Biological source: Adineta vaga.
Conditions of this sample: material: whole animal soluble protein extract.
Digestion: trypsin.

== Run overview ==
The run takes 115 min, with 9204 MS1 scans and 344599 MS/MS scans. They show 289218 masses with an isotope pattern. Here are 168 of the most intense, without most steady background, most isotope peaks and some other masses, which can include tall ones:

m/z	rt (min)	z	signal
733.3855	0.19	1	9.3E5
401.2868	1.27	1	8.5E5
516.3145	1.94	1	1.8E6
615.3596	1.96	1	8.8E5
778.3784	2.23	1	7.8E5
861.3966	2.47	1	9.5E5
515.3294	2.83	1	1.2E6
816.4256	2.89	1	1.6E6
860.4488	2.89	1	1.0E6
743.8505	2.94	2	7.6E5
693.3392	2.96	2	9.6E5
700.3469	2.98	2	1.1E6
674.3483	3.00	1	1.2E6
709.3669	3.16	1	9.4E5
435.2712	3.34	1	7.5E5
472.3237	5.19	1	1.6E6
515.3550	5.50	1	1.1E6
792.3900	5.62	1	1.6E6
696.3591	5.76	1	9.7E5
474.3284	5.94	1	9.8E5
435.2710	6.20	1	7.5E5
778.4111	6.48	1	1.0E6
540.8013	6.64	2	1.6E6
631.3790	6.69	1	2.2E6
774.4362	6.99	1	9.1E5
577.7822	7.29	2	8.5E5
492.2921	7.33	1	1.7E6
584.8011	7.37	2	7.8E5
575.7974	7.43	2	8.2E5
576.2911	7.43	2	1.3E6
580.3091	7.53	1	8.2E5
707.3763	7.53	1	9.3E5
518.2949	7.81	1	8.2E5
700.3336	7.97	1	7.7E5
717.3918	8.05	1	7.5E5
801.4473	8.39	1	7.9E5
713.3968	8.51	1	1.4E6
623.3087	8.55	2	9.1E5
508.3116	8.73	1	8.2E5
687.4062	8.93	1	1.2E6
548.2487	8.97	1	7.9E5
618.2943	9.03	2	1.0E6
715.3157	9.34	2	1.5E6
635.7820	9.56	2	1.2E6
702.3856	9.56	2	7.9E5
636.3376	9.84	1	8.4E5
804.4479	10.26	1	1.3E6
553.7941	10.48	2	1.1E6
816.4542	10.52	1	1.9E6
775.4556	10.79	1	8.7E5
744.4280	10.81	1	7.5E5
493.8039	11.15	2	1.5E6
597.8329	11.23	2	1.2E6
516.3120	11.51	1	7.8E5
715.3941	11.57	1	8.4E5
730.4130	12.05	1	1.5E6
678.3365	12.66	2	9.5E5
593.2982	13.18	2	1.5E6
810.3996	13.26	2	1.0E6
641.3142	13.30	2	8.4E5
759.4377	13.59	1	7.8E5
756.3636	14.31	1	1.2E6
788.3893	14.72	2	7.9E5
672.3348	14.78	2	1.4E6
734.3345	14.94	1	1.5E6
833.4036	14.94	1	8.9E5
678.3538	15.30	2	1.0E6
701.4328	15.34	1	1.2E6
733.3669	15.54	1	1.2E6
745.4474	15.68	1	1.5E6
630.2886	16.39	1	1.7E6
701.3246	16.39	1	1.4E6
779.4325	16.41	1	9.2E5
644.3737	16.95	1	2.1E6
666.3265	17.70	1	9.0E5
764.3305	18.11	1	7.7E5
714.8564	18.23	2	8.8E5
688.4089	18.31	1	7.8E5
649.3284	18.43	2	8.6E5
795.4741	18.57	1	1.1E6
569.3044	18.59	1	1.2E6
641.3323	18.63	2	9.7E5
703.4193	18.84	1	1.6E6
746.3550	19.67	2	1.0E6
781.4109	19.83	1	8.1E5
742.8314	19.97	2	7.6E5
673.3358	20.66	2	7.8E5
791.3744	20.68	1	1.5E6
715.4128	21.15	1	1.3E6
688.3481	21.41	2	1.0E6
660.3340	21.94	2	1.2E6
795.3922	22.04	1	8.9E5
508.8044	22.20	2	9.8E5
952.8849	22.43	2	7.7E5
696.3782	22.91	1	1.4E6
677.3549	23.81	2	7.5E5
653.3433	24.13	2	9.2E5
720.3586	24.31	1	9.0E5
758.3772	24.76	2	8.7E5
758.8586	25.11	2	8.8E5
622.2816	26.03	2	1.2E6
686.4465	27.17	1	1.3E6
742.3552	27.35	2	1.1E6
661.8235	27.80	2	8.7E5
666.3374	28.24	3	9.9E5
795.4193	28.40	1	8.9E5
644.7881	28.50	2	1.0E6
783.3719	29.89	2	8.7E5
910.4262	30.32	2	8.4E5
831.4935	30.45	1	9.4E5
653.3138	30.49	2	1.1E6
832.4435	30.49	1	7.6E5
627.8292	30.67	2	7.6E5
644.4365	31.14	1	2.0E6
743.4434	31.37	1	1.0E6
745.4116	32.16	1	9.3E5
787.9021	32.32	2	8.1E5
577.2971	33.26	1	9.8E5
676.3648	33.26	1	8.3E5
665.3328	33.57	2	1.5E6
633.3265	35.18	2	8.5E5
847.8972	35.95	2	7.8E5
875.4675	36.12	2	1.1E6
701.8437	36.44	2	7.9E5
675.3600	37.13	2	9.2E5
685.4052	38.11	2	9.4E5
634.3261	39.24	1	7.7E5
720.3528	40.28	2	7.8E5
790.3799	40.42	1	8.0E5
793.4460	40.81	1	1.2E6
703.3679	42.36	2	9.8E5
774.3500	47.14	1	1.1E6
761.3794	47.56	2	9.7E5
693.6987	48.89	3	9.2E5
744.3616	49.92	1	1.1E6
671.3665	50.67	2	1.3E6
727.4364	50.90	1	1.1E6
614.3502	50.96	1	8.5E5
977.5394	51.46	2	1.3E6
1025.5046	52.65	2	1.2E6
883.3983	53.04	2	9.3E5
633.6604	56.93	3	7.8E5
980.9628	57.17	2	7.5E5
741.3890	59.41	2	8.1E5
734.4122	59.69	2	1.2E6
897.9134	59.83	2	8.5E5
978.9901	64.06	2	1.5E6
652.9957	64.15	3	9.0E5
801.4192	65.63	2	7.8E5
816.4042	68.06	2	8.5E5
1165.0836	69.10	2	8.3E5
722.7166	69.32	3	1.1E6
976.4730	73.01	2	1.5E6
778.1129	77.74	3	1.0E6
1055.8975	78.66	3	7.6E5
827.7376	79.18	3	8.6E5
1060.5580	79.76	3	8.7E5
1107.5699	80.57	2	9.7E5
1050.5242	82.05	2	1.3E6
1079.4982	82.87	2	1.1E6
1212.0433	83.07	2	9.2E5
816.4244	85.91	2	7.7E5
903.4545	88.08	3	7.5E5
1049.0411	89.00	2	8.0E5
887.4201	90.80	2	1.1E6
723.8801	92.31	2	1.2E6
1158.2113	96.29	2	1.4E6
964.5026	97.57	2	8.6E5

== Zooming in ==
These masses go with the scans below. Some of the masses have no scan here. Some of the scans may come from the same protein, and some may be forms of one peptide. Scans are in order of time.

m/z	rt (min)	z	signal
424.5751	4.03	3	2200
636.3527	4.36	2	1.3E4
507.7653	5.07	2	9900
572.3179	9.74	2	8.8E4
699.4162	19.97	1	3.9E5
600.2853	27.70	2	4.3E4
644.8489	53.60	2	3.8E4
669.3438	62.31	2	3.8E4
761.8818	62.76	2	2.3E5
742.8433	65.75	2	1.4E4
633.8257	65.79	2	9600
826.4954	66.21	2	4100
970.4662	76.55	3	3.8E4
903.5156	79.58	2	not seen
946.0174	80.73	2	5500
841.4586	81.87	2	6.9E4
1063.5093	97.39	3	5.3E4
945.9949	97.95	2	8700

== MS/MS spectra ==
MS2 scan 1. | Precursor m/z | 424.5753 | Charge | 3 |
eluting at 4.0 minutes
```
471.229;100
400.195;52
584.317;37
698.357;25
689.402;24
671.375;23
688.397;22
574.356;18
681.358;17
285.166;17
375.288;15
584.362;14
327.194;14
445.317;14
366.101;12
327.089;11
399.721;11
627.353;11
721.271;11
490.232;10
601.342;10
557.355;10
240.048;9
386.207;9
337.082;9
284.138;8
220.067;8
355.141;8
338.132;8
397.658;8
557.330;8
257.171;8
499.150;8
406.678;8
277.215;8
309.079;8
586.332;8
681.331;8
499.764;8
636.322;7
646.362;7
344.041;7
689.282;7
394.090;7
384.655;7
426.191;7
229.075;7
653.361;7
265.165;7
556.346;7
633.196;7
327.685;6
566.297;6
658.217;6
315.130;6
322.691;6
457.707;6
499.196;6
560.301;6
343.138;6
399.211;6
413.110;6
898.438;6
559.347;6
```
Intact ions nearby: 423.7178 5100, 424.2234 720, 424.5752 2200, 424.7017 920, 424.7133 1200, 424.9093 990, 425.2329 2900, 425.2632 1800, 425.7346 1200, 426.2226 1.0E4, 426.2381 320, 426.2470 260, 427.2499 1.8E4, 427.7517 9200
Proposed sequence: RQDALNEAVKK
Est. probability: 0.99
Also possible: none
Protein: Uncharacterized protein (BJG266_LOCUS20704, A0A815T6B6, Adineta steineri)
Explained peaks:
* 445.317 = y4
* 574.356 = y5
* 688.397 = y6
* 285.166 = b2
* 400.195 = b3
* 471.229 = b4
* 584.317 = b5
* 698.357 = b6
* 898.438 = b8
* 556.346 = y5-H2O
* 557.330 = y5-NH3
* 671.375 = y6-NH3
* 566.297 = b5-H2O
* 681.331 = b6-NH3
* 257.171 = a2
* 315.130 = int QDA

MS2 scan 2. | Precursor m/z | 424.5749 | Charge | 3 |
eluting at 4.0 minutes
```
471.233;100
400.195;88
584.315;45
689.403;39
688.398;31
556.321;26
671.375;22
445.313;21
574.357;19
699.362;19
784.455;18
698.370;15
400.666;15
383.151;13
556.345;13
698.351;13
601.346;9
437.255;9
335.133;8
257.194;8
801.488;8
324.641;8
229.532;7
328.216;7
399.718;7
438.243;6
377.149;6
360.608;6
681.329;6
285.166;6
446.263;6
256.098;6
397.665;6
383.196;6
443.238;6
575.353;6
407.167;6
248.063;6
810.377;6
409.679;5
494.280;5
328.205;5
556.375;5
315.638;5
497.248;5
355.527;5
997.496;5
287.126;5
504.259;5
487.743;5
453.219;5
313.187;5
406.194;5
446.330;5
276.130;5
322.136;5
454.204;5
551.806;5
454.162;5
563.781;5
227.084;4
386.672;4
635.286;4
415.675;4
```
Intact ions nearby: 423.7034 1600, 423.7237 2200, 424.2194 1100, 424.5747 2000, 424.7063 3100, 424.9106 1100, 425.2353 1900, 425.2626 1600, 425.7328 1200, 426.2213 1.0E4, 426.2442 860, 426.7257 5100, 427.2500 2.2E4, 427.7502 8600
Same precursor as scan 1 and at about the same time. Shared peaks include that scan's b2, b3, b4, b5, b6, y4, y5 and y6.
Proposed sequence: RQDALNEAVKK
Est. probability: 0.99
Also possible: none
Protein: Uncharacterized protein (BJG266_LOCUS20704, A0A815T6B6, Adineta steineri)
Explained peaks:
* 445.313 = y4
* 574.357 = y5
* 688.398 = y6
* 801.488 = y7
* 494.280 = y9^2
* 285.166 = b2
* 400.195 = b3
* 471.233 = b4
* 584.315 = b5
* 698.351 = b6
* 997.496 = b9
* 556.345 = y5-H2O
* 671.375 = y6-NH3
* 784.455 = y7-NH3
* 453.219 = b4-H2O
* 454.204 = b4-NH3
* 681.329 = b6-NH3
* 810.377 = b7-NH3
* 443.238 = a4
* 556.321 = a5

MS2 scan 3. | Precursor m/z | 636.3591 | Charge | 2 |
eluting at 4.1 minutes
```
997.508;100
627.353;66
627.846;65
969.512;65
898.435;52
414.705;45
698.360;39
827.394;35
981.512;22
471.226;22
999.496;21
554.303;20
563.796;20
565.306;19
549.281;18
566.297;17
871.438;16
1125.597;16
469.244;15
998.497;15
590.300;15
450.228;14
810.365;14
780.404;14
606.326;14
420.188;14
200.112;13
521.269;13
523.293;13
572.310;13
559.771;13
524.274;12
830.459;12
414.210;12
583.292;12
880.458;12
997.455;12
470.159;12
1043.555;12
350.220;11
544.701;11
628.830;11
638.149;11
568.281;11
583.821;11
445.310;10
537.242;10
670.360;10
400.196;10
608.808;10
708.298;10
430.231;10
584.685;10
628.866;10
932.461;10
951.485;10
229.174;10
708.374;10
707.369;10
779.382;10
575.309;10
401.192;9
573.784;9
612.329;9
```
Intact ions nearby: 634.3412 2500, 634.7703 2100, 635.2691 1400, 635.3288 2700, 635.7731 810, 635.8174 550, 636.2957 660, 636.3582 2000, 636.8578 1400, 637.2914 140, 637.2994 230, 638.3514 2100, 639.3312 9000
Same neutral mass as scan 1, at another charge and at about the same time. Shared peaks include that scan's b3, b4, b6, b8 and y4.
Proposed sequence: RQDALNEAVKK
Est. probability: 0.99
Also possible: none
Protein: Uncharacterized protein (BJG266_LOCUS20704, A0A815T6B6, Adineta steineri)
Explained peaks:
* 445.310 = y4
* 400.196 = b3
* 471.226 = b4
* 698.360 = b6
* 827.394 = b7
* 414.210 = b7^2
* 898.435 = b8
* 997.508 = b9
* 1125.597 = b10
* 566.297 = b5-H2O
* 810.365 = b7-NH3
* 554.303 = b10-H2O^2
* 670.360 = a6
* 969.512 = a9
* 627.353 = p-H2O^2
* 627.846 = p-NH3^2

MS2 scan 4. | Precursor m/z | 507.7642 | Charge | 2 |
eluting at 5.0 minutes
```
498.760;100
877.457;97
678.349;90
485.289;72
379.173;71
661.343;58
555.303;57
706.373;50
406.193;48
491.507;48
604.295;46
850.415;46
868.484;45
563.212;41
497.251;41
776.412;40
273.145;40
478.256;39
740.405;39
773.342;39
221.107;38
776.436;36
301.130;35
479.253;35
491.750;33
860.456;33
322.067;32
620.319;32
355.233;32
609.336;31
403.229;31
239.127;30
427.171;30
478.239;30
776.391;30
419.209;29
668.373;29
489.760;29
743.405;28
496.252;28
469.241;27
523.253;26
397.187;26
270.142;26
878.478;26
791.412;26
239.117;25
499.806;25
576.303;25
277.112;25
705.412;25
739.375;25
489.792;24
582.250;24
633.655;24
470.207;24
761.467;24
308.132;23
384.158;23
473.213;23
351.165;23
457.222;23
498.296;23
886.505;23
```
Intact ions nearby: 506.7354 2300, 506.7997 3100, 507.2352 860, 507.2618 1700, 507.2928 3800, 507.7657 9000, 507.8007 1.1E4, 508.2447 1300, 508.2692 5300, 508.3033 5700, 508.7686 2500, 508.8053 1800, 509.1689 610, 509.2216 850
Proposed sequence: unknown

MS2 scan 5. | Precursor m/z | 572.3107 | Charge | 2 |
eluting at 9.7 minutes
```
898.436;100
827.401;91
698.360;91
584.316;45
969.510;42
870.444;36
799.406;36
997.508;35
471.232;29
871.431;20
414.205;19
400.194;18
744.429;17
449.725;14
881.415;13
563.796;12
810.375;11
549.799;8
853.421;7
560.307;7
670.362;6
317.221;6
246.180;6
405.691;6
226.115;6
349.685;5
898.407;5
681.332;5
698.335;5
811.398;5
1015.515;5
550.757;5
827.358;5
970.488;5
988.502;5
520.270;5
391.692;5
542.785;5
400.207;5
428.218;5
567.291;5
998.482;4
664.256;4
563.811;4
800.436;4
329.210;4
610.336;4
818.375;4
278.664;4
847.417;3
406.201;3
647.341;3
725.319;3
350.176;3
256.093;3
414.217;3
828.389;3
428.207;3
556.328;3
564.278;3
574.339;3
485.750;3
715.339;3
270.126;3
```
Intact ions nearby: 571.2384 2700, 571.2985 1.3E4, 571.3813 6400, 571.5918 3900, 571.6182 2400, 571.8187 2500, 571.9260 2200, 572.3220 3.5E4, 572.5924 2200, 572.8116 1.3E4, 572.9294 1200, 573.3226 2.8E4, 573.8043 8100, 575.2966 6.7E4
Compared with scan 2, the neutral mass is about 128.10 Da lighter. Recurring here: that scan's b3, b4, b5, b6 and b9. Shifted by that mass: scan 2's y4 to 317.221 (y3 here), y6 to 560.307 (y5 here).
Proposed sequence: RQDALNEAVK
Est. probability: 0.99
Also possible: none
Protein: Uncharacterized protein (BJG266_LOCUS20704, A0A815T6B6, Adineta steineri)
Explained peaks:
* 246.180 = y2
* 317.221 = y3
* 560.307 = y5
* 744.429 = y7
* 400.194 = b3
* 471.232 = b4
* 584.316 = b5
* 698.360 = b6
* 349.685 = b6^2
* 827.401 = b7
* 414.205 = b7^2
* 898.436 = b8
* 449.725 = b8^2
* 997.508 = b9
* 969.510 = y9-H2O
* 970.488 = y9-NH3
* 485.750 = y9-NH3^2
* 567.291 = b5-NH3
* 681.332 = b6-NH3
* 810.375 = b7-NH3
* 405.691 = b7-NH3^2
* 881.415 = b8-NH3
* 670.362 = a6
* 799.406 = a7
* 870.444 = a8
* 563.796 = p-NH3^2
* 428.218 = int QDAL

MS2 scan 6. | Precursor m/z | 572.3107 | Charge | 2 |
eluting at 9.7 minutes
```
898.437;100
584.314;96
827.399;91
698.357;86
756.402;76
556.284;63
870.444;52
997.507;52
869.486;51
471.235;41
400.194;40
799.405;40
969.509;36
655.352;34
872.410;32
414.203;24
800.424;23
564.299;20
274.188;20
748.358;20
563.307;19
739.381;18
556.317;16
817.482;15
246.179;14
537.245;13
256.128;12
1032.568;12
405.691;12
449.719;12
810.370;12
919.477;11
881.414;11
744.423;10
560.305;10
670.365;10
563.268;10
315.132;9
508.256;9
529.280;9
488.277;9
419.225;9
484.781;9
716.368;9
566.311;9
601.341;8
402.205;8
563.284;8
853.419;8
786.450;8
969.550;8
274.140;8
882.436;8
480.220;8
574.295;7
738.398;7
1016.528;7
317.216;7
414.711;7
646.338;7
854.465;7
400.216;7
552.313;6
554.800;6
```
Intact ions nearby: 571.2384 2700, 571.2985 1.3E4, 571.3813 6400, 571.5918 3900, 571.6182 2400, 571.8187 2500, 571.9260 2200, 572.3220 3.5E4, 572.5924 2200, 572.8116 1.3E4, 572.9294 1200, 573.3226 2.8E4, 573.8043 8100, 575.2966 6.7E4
The same precursor as scan 5 and at about the same time. Recurring here: scan 5's b7^2, b8, b8^2, b9, y2, y3, y5 and y7.
Proposed sequence: RQDALNEAVK
Est. probability: 0.99
Also possible: none
Protein: Uncharacterized protein (BJG266_LOCUS20704, A0A815T6B6, Adineta steineri)
Explained peaks:
* 246.179 = y2
* 317.216 = y3
* 560.305 = y5
* 744.423 = y7
* 400.194 = b3
* 471.235 = b4
* 584.314 = b5
* 698.357 = b6
* 827.399 = b7
* 414.203 = b7^2
* 898.437 = b8
* 449.719 = b8^2
* 997.507 = b9
* 969.509 = y9-H2O
* 566.311 = b5-H2O
* 810.370 = b7-NH3
* 405.691 = b7-NH3^2
* 881.414 = b8-NH3
* 556.317 = a5
* 670.365 = a6
* 799.405 = a7
* 870.444 = a8
* 563.307 = p-H2O^2
* 315.132 = int QDA

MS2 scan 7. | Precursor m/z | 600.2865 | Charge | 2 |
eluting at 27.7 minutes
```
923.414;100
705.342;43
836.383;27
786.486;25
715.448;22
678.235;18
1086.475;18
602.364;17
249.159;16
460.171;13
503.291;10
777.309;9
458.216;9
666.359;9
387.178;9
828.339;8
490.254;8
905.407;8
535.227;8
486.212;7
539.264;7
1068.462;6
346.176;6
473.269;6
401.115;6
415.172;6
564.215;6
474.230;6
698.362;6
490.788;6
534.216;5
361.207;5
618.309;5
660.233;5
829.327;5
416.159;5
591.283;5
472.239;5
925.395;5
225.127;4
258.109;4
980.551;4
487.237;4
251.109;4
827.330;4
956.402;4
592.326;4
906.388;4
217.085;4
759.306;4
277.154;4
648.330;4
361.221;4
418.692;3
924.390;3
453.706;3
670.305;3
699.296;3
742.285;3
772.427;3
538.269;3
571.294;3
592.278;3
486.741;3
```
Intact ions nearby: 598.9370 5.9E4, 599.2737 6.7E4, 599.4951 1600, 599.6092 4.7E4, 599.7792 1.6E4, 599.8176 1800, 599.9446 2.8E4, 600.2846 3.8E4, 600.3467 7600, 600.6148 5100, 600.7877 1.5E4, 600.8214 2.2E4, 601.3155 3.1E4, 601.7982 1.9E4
Proposed sequence: LYSMSQEDVK
Est. probability: 0.99
Also possible: none
Protein: Uncharacterized protein (EDS130_LOCUS3590, A0A813QKG1, Adineta ricciae)
Explained peaks:
* 361.207 = y3
* 490.254 = y4
* 618.309 = y5
* 705.342 = y6
* 836.383 = y7
* 418.692 = y7^2
* 923.414 = y8
* 1086.475 = y9
* 277.154 = b2
* 472.239 = y4-H2O
* 905.407 = y8-H2O
* 906.388 = y8-NH3
* 1068.462 = y9-H2O
* 535.227 = y9-NH3^2
* 346.176 = b3-H2O
* 249.159 = a2
* 591.283 = p-H2O^2
* 258.109 = int QE
Probably co-isolated: GYGHALVAGISR (2+), giving b4 415.172, b5 486.212, y5 503.291, y6 602.364, b7 698.362, y7 715.448, y8 786.486

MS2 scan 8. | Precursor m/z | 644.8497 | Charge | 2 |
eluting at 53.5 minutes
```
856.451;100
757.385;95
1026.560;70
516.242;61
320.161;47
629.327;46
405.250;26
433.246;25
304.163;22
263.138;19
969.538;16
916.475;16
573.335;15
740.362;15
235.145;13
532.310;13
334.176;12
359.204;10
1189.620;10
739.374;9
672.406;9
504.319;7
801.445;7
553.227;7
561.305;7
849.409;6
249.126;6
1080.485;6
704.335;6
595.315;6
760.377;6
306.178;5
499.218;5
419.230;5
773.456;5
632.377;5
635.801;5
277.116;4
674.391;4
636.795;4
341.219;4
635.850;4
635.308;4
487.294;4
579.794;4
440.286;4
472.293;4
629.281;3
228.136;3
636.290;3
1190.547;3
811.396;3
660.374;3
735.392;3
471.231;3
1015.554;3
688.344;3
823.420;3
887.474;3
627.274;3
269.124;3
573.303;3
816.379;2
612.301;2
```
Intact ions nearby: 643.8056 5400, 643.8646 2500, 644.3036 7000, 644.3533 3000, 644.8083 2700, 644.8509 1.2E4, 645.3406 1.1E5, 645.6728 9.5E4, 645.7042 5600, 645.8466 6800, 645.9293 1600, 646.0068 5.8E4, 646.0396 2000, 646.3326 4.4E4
Proposed sequence: VYGIVQLPEDR
Est. probability: 0.40
Also possible: VYGIVQPLEDR (prob. 0.35)
These differ by one swap of neighbours.
Explained peaks under the best match:
* 516.242 = y4
* 629.327 = y5
* 757.385 = y6
* 856.451 = y7
* 969.538 = y8
* 1026.560 = y9
* 1189.620 = y10
* 595.315 = y10^2
* 263.138 = b2
* 320.161 = b3
* 433.246 = b4
* 532.310 = b5
* 660.374 = b6
* 773.456 = b7
* 499.218 = y4-NH3
* 612.301 = y5-NH3
* 739.374 = y6-H2O
* 740.362 = y6-NH3
* 235.145 = a2
* 405.250 = a4
* 504.319 = a5
* 632.377 = a6
* 635.850 = p-H2O^2
* 228.136 = int VQ
* 334.176 = int YGI
* 341.219 = int IVQ

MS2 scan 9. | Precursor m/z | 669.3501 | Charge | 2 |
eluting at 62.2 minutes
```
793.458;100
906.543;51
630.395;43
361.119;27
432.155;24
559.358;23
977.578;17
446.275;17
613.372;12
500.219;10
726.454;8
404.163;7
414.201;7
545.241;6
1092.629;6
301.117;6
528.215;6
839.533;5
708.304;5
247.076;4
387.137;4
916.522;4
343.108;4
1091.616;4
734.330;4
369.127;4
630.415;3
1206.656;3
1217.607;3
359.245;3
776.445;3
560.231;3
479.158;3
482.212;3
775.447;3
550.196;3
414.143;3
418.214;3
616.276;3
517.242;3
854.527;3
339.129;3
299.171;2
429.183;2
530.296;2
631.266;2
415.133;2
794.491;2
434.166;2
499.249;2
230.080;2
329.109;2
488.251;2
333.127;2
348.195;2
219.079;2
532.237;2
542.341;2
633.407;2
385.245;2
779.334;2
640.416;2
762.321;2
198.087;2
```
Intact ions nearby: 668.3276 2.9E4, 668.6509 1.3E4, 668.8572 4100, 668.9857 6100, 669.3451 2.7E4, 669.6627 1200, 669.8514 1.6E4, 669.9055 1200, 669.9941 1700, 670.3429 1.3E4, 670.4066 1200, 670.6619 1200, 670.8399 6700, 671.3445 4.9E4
Proposed sequence: MDNALYAISIAR
Est. probability: 0.99
Also possible: none
Protein: Fimbrin (IZO911_LOCUS3523, A0A818MRD9, Adineta steineri)
Explained peaks:
* 359.245 = y3
* 446.275 = y4
* 559.358 = y5
* 630.395 = y6
* 793.458 = y7
* 906.543 = y8
* 977.578 = y9
* 1091.616 = y10
* 1206.656 = y11
* 247.076 = b2
* 361.119 = b3
* 432.155 = b4
* 545.241 = b5
* 708.304 = b6
* 779.334 = b7
* 613.372 = y6-NH3
* 775.447 = y7-H2O
* 343.108 = b3-H2O
* 414.143 = b4-H2O
* 415.133 = b4-NH3
* 528.215 = b5-NH3
* 762.321 = b7-NH3
* 219.079 = a2
* 333.127 = a3
* 404.163 = a4
* 517.242 = a5
* 299.171 = int NAL
* 301.117 = int DNA
* 348.195 = int ALY
* 385.245 = int AISI
* 414.201 = int DNAL

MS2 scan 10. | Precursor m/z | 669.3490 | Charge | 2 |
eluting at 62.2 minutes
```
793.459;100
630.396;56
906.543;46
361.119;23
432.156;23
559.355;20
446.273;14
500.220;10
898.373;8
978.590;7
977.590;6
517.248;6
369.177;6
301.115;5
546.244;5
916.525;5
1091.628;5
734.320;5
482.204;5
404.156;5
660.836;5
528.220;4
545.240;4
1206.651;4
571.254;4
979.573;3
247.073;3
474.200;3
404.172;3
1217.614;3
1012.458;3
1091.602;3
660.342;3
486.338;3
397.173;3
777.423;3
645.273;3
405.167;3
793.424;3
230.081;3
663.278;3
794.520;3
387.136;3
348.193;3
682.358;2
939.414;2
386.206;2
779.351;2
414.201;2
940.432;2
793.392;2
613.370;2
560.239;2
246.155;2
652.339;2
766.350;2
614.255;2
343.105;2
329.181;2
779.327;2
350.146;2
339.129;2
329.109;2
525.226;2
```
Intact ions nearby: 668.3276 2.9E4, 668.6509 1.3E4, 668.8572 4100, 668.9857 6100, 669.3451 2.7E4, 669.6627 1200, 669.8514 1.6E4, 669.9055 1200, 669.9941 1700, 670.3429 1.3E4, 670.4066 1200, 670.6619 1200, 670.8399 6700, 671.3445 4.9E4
Same precursor as scan 9 and at about the same time. Shared peaks include scan 9's y4, y5, y6, y7, y8, y9, y10 and y11.
Proposed sequence: MDNALYAISIAR
Est. probability: 0.99
Also possible: none
Protein: Fimbrin (IZO911_LOCUS3523, A0A818MRD9, Adineta steineri)
Explained peaks:
* 246.155 = y2
* 446.273 = y4
* 559.355 = y5
* 630.396 = y6
* 793.459 = y7
* 906.543 = y8
* 977.590 = y9
* 1091.628 = y10
* 1206.651 = y11
* 247.073 = b2
* 361.119 = b3
* 432.156 = b4
* 545.240 = b5
* 613.370 = y6-NH3
* 343.105 = b3-H2O
* 517.248 = a5
* 660.342 = p-H2O^2
* 660.836 = p-NH3^2
* 301.115 = int DNA
* 348.193 = int ALY
* 414.201 = int DNAL
* 978.590 = y9 iso1

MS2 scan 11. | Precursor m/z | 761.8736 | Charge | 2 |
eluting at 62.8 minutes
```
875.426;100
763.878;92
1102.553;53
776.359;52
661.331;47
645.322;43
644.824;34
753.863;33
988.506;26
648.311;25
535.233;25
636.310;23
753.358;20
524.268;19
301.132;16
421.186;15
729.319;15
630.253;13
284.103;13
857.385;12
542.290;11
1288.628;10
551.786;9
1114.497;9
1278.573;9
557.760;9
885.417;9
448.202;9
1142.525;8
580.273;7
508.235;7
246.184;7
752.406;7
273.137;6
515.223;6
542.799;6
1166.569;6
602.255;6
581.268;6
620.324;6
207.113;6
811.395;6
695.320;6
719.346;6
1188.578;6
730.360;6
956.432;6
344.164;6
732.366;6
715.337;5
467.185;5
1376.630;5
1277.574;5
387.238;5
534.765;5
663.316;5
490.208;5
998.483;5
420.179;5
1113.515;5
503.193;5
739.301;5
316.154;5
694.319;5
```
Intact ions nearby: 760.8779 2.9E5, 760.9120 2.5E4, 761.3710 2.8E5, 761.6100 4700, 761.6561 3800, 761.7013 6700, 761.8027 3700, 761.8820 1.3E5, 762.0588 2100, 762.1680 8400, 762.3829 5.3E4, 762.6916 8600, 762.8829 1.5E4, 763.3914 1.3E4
Proposed sequence: SFWNIVDHDYVK
Est. probability: 0.99
Also possible: none
Protein: a variant or close relative of Hormone-sensitive lipase (EDS130_LOCUS18694, A0A814MFR8, Adineta ricciae)
Explained peaks:
* 246.184 = y2
* 524.268 = y4
* 661.331 = y5
* 776.359 = y6
* 875.426 = y7
* 988.506 = y8
* 1102.553 = y9
* 551.786 = y9^2
* 1288.628 = y10
* 644.824 = y10^2
* 421.186 = b3
* 535.233 = b4
* 648.311 = b5
* 1114.497 = b9
* 557.760 = b9^2
* 1277.574 = b10
* 1376.630 = b11
* 636.310 = y10-NH3^2
* 730.360 = b6-NH3
* 207.113 = a2
* 620.324 = a5
* 753.358 = p-NH3^2
* 273.137 = int WN-CO
* 301.132 = int WN
* 448.202 = int FWN
* 515.223 = int HDYV
* 645.322 = y10^2 iso1
* 753.863 = p-NH3^2 iso1

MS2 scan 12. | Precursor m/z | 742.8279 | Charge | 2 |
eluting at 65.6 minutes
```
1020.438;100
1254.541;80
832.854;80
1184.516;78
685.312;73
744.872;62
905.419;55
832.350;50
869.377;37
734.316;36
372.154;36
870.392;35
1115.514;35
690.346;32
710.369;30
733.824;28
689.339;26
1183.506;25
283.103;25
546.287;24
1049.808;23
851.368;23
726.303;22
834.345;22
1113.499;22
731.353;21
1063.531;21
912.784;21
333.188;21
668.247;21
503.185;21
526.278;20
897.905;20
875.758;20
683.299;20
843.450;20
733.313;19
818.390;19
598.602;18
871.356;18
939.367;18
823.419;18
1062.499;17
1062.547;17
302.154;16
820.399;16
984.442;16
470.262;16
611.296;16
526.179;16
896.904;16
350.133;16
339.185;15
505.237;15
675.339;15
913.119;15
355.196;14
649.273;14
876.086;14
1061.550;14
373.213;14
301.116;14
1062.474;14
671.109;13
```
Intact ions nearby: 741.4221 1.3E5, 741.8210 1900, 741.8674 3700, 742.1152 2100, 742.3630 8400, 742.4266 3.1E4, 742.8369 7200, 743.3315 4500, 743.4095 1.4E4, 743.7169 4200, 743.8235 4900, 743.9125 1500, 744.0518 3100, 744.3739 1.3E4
Proposed sequence: MVAYDSEYFFGR
Est. probability: 0.99
Also possible: none
Protein: Hormone-sensitive lipase (EDS130_LOCUS18694, A0A814MFR8, Adineta ricciae)
Explained peaks:
* 526.278 = y4
* 689.339 = y5
* 818.390 = y6
* 905.419 = y7
* 1020.438 = y8
* 1183.506 = y9
* 1254.541 = y10
* 302.154 = b3
* 649.273 = b6-H2O
* 733.824 = p-H2O^2
* 734.316 = p-NH3^2
* 350.133 = int AYD

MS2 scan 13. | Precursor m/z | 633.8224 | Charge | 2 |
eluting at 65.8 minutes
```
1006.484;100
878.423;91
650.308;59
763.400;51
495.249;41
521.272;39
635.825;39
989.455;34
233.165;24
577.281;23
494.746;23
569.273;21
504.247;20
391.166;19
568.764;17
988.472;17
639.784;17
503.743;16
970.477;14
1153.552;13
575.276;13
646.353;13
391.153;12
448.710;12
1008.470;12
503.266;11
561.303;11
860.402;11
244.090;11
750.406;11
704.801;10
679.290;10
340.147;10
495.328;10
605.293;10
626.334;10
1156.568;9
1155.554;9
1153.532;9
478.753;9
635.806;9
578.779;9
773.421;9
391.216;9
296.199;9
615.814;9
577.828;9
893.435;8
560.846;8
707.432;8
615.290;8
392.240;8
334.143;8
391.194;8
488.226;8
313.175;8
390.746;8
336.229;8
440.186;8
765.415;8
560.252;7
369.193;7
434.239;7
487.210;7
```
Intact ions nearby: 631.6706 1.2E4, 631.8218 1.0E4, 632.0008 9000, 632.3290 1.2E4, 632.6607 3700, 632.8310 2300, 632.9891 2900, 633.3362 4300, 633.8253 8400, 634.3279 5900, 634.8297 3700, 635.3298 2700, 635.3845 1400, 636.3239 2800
Proposed sequence: LFQDLESWTK
Est. probability: 0.99
Also possible: none
Protein: Hormone-sensitive lipase (EDS130_LOCUS18694, A0A814MFR8, Adineta ricciae)
Explained peaks:
* 434.239 = y3
* 521.272 = y4
* 650.308 = y5
* 763.400 = y6
* 878.423 = y7
* 1006.484 = y8
* 503.743 = y8^2
* 1153.552 = y9
* 577.281 = y9^2
* 504.247 = b4
* 503.266 = y4-H2O
* 988.472 = y8-H2O
* 989.455 = y8-NH3
* 494.746 = y8-H2O^2
* 568.764 = y9-NH3^2
* 233.165 = a2
* 244.090 = int QD

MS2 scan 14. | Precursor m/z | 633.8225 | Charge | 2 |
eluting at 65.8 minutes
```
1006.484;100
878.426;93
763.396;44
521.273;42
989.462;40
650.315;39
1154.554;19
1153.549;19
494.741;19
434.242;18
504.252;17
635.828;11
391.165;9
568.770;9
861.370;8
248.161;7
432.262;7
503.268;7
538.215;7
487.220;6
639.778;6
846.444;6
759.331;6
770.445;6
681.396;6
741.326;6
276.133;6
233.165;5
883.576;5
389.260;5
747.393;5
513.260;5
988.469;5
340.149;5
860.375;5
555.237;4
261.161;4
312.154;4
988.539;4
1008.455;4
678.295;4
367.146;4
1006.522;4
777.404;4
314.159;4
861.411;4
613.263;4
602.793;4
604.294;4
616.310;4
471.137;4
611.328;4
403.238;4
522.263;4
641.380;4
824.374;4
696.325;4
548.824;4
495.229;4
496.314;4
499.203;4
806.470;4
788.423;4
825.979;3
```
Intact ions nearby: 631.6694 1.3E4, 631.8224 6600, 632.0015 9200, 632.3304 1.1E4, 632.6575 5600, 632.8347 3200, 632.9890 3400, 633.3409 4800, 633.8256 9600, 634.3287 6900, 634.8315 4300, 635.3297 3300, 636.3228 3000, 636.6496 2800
The same precursor as scan 13 and at about the same time. Recurring here: scan 13's b4, y3, y4, y5, y6, y7, y8 and y9.
Proposed sequence: LFQDLESWTK
Est. probability: 0.99
Also possible: none
Protein: Hormone-sensitive lipase (EDS130_LOCUS18694, A0A814MFR8, Adineta ricciae)
Explained peaks:
* 248.161 = y2
* 434.242 = y3
* 521.273 = y4
* 650.315 = y5
* 763.396 = y6
* 878.426 = y7
* 1006.484 = y8
* 1153.549 = y9
* 261.161 = b2
* 504.252 = b4
* 503.268 = y4-H2O
* 861.411 = y7-NH3
* 988.469 = y8-H2O
* 989.462 = y8-NH3
* 494.741 = y8-H2O^2
* 495.229 = y8-NH3^2
* 568.770 = y9-NH3^2
* 487.220 = b4-NH3
* 233.165 = a2
* 276.133 = int FQ
* 1154.554 = y9 iso1

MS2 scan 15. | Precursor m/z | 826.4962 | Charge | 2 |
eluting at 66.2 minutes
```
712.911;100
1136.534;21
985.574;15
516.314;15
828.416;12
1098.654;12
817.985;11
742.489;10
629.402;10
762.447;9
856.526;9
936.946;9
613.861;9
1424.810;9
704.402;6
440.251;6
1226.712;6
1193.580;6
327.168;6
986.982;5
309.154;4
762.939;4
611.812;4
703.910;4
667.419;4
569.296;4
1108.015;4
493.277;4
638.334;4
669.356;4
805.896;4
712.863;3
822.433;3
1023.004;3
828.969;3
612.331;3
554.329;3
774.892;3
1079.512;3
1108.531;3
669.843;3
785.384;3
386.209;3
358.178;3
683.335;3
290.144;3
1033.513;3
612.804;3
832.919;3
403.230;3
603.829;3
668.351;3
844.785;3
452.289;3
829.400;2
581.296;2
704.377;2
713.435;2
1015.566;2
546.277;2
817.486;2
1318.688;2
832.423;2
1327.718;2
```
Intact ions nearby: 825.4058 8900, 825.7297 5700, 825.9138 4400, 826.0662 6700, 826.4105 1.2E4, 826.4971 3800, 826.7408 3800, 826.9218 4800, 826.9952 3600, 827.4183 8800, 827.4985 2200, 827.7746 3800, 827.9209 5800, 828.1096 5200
Proposed sequence: KVPTQIENLILIDR
Est. probability: 0.99
Also possible: none
Protein: Uncharacterized protein (OKA104_LOCUS16036, A0A815LPV1, Adineta steineri)
Explained peaks:
* 290.144 = y2
* 403.230 = y3
* 516.314 = y4
* 629.402 = y5
* 742.489 = y6
* 856.526 = y7
* 985.574 = y8
* 1098.654 = y9
* 1226.712 = y10
* 613.861 = y10^2
* 1424.810 = y12
* 712.911 = y12^2
* 762.447 = y13^2
* 554.329 = b5
* 667.419 = b6
* 386.209 = y3-NH3
* 703.910 = y12-H2O^2
* 704.402 = y12-NH3^2
* 817.486 = p-H2O^2
* 817.985 = p-NH3^2
* 309.154 = int PTQ-H2O
* 327.168 = int PTQ
* 440.251 = int PTQI
* 569.296 = int PTQIE
* 683.335 = int PTQIEN

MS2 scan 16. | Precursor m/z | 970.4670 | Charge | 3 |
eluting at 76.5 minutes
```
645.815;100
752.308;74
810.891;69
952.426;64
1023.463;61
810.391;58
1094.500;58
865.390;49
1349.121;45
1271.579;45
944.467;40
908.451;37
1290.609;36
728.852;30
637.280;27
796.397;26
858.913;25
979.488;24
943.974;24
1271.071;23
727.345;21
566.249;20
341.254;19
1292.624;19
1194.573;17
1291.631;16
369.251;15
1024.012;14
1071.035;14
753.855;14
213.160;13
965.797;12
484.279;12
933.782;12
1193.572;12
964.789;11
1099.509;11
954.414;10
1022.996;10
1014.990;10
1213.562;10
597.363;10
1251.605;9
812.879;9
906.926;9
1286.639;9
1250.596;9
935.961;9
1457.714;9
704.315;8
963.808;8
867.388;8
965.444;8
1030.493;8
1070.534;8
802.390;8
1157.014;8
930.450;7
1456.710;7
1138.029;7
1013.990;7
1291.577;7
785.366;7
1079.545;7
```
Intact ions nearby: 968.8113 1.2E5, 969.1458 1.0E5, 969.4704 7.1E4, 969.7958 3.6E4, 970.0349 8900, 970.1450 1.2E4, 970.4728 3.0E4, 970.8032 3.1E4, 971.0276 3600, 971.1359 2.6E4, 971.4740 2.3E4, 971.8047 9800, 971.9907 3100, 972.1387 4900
Proposed sequence: IVGVDIDTSHFTGNYPVAASIDACCVNK
Est. probability: 0.99
Also possible: none
Protein: Allantoate amidinohydrolase (IZO911_LOCUS33893, A0A819RNZ6, Adineta steineri)
Explained peaks:
* 566.249 = y5
* 637.280 = y6
* 752.308 = y7
* 865.390 = y8
* 952.426 = y9
* 1023.463 = y10
* 1094.500 = y11
* 1193.572 = y12
* 1290.609 = y13
* 645.815 = y13^2
* 727.345 = y14^2
* 812.879 = y16^2
* 1099.509 = y21^2
* 1157.014 = y22^2
* 1213.562 = y23^2
* 1271.071 = y24^2
* 1349.121 = y26^2
* 213.160 = b2
* 369.251 = b4
* 484.279 = b5
* 597.363 = b6
* 1456.710 = b14
* 728.852 = b14^2
* 810.391 = b15^2
* 858.913 = b16^2
* 908.451 = b17^2
* 943.974 = b18^2
* 979.488 = b19^2
* 1022.996 = b20^2
* 1079.545 = b21^2
* 1013.990 = b20-H2O^2
* 1070.534 = b21-H2O^2
* 1071.035 = b21-NH3^2
* 341.254 = a4
* 964.789 = p-NH3^3
* 810.891 = b15^2 iso1
* 944.467 = b18^2 iso1
* 1194.573 = y12 iso1
* 1271.579 = y24^2 iso1
* 1457.714 = b14 iso1

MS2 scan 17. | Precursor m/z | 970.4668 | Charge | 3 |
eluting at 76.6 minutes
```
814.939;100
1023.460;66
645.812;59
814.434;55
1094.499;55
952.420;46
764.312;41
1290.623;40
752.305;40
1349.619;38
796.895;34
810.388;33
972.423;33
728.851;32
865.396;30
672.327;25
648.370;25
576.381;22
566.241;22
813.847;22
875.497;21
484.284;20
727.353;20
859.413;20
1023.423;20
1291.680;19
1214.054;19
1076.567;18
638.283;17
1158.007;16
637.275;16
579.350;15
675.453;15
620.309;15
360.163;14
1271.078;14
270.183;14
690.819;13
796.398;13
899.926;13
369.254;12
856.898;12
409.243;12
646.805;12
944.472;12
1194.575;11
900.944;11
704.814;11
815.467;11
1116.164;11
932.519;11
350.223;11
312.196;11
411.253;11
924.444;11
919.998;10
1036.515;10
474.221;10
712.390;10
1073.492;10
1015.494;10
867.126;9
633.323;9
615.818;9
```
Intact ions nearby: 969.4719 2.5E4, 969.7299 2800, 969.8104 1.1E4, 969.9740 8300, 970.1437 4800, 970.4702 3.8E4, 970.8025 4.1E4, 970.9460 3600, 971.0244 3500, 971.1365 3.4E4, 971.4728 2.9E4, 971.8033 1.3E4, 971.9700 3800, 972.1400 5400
The same precursor as scan 16 and at about the same time. Recurring here: that scan's y8, y9, y10, y11, y13, y13^2, y14^2 and y24^2.
Proposed sequence: IVGVDIDTSHFTGNYPVAASIDACCVNK
Est. probability: 0.90
Also possible: none
Protein: Allantoate amidinohydrolase (IZO911_LOCUS33893, A0A819RNZ6, Adineta steineri)
Explained peaks:
* 566.241 = y5
* 637.275 = y6
* 752.305 = y7
* 865.396 = y8
* 952.420 = y9
* 1023.460 = y10
* 1094.499 = y11
* 1290.623 = y13
* 645.812 = y13^2
* 727.353 = y14^2
* 1271.078 = y24^2
* 270.183 = b3
* 369.254 = b4
* 484.284 = b5
* 712.390 = b7
* 728.851 = b14^2
* 810.388 = b15^2
* 579.350 = b6-H2O
* 899.926 = b17-NH3^2

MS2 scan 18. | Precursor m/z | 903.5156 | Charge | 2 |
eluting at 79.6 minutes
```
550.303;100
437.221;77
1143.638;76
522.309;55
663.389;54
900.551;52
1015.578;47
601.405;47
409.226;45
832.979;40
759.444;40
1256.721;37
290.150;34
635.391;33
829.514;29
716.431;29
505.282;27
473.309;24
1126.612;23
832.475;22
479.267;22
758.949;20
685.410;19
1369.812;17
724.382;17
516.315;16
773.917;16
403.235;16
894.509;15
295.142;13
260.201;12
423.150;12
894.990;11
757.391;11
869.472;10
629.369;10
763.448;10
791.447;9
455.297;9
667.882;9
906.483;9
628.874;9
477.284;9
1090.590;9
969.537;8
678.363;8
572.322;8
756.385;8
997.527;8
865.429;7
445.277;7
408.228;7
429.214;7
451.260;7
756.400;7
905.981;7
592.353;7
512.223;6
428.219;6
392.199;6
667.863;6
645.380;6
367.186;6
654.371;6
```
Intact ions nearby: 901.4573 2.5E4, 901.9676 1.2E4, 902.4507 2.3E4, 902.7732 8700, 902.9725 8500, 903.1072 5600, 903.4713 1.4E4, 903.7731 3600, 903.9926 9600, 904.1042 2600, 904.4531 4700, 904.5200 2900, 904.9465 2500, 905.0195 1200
Proposed sequence: AAFFLIQDALDKNVIK
Est. probability: 0.75
Also possible: none
Explained peaks:
* 260.201 = y2
* 473.309 = y4
* 601.405 = y5
* 716.431 = y6
* 829.514 = y7
* 900.551 = y8
* 1015.578 = y9
* 1143.638 = y10
* 572.322 = y10^2
* 1256.721 = y11
* 1369.812 = y12
* 685.410 = y12^2
* 758.949 = y13^2
* 832.475 = y14^2
* 290.150 = b3
* 437.221 = b4
* 550.303 = b5
* 663.389 = b6
* 791.447 = b7
* 906.483 = b8
* 1090.590 = b10
* 724.382 = b13^2
* 773.917 = b14^2
* 455.297 = y4-H2O
* 1126.612 = y10-NH3
* 645.380 = b6-H2O
* 409.226 = a4
* 522.309 = a5
* 635.391 = a6
* 763.448 = a7
* 894.509 = p-H2O^2
* 894.990 = p-NH3^2
* 408.228 = int FFL
* 479.267 = int AFFL
* 832.979 = y14^2 iso1

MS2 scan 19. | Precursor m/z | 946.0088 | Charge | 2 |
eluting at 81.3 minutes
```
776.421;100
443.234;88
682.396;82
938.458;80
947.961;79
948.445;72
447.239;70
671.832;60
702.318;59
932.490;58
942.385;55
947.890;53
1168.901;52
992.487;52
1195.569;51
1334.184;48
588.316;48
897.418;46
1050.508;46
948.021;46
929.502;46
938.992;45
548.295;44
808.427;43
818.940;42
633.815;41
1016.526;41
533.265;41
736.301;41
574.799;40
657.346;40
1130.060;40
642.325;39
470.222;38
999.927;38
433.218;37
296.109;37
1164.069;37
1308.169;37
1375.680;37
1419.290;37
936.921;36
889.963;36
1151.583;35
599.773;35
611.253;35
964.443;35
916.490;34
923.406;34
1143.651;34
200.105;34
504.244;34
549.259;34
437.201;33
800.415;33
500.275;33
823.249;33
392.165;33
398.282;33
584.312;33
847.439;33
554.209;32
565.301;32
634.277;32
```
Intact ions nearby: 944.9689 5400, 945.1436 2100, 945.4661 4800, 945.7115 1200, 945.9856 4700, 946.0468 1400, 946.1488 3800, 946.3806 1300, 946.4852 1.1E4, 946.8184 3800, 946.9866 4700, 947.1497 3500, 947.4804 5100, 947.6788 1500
Proposed sequence: no peptide assigned

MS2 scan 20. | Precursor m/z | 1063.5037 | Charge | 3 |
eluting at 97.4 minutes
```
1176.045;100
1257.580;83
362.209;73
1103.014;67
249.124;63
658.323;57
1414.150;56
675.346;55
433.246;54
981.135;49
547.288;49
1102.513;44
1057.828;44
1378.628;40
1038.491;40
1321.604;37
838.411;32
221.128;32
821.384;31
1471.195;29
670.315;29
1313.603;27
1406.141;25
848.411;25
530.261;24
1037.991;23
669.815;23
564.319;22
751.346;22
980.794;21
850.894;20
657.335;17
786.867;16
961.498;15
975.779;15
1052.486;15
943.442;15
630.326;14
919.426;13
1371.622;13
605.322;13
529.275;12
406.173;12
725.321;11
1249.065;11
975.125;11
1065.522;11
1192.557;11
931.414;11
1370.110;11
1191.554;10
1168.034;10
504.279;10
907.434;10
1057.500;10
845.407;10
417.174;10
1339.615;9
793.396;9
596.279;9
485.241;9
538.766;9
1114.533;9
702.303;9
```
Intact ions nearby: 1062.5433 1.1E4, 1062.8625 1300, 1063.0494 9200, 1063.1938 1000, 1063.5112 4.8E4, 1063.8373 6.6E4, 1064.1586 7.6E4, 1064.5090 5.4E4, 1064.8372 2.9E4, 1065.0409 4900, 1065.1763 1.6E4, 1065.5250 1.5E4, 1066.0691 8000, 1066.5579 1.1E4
Proposed sequence: unknown

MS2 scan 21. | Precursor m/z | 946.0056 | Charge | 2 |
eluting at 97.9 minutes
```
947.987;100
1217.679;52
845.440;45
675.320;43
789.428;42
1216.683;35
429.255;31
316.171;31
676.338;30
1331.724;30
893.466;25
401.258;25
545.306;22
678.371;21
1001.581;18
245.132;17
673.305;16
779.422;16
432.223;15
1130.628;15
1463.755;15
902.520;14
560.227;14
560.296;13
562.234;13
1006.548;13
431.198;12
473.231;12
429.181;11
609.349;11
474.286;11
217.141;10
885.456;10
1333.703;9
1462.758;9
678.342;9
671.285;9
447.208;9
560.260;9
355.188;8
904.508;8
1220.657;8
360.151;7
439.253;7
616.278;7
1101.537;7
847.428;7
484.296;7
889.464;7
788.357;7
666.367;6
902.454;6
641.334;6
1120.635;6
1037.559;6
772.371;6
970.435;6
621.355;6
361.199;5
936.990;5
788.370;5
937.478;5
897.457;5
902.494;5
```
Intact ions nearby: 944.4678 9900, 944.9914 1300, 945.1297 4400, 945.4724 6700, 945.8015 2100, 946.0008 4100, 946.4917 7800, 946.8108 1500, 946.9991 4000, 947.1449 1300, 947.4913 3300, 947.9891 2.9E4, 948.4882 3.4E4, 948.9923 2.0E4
Proposed sequence: LMAIMDPLLNTGFLWR
Est. probability: 0.99
Also possible: none
Protein: Hormone-sensitive lipase (EDS130_LOCUS18694, A0A814MFR8, Adineta ricciae)
Explained peaks:
* 361.199 = y2
* 474.286 = y3
* 621.355 = y4
* 678.371 = y5
* 779.422 = y6
* 893.466 = y7
* 1006.548 = y8
* 1216.683 = y10
* 1331.724 = y11
* 666.367 = y11^2
* 1462.758 = y12
* 889.464 = y15^2
* 245.132 = b2
* 316.171 = b3
* 429.255 = b4
* 560.296 = b5
* 675.320 = b6
* 772.371 = b7
* 885.456 = b8
* 217.141 = a2
* 401.258 = a4
* 936.990 = p-H2O^2
* 431.198 = int AIMD
* 447.208 = int MAIM
* 1217.679 = y10 iso1
* 1463.755 = y12 iso1
Probably co-isolated: AEPMMISEVLLMLEQR (2+), giving b4 429.181, y3 432.223, y4 545.306, b6 673.305, y6 789.428, y7 902.520, y8 1001.581, b10 1101.537, y9 1130.628

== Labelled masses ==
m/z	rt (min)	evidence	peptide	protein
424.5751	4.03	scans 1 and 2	RQDALNEAVKK	Uncharacterized protein (A0A815T6B6)
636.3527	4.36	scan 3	RQDALNEAVKK	Uncharacterized protein (A0A815T6B6)
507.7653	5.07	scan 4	unknown	-
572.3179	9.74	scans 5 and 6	RQDALNEAVK	Uncharacterized protein (A0A815T6B6)
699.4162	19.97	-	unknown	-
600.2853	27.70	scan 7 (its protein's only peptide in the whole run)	LYSMSQEDVK	Uncharacterized protein (A0A813QKG1) (rests on one peptide)
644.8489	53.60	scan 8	VYGIVQLPEDR (only a guess)	-
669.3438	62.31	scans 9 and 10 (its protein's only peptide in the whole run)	MDNALYAISIAR	Fimbrin (A0A818MRD9) (rests on one peptide)
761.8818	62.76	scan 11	SFWNIVDHDYVK	a variant or close relative of Hormone-sensitive lipase (A0A814MFR8)
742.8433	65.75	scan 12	MVAYDSEYFFGR	Hormone-sensitive lipase (A0A814MFR8)
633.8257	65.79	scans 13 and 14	LFQDLESWTK	Hormone-sensitive lipase (A0A814MFR8)
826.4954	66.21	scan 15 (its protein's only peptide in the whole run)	KVPTQIENLILIDR	Uncharacterized protein (A0A815LPV1) (rests on one peptide)
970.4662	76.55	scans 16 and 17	IVGVDIDTSHFTGNYPVAASIDACCVNK	Allantoate amidinohydrolase (A0A819RNZ6)
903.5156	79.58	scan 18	AAFFLIQDALDKNVIK (uncertain)	-
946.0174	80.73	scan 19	unknown	-
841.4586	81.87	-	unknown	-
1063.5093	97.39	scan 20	unknown	-
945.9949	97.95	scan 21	LMAIMDPLLNTGFLWR	Hormone-sensitive lipase (A0A814MFR8)

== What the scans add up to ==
- Scans 1, 2, 3, 5 and 6: 2 peptides of Uncharacterized protein (BJG266_LOCUS20704, A0A815T6B6, Adineta steineri). These scans cover residues 40-50 of its 251 residues.
- Scans 11, 12, 13, 14 and 21: 4 peptides of Hormone-sensitive lipase (EDS130_LOCUS18694, A0A814MFR8, Adineta ricciae) or of its close relatives.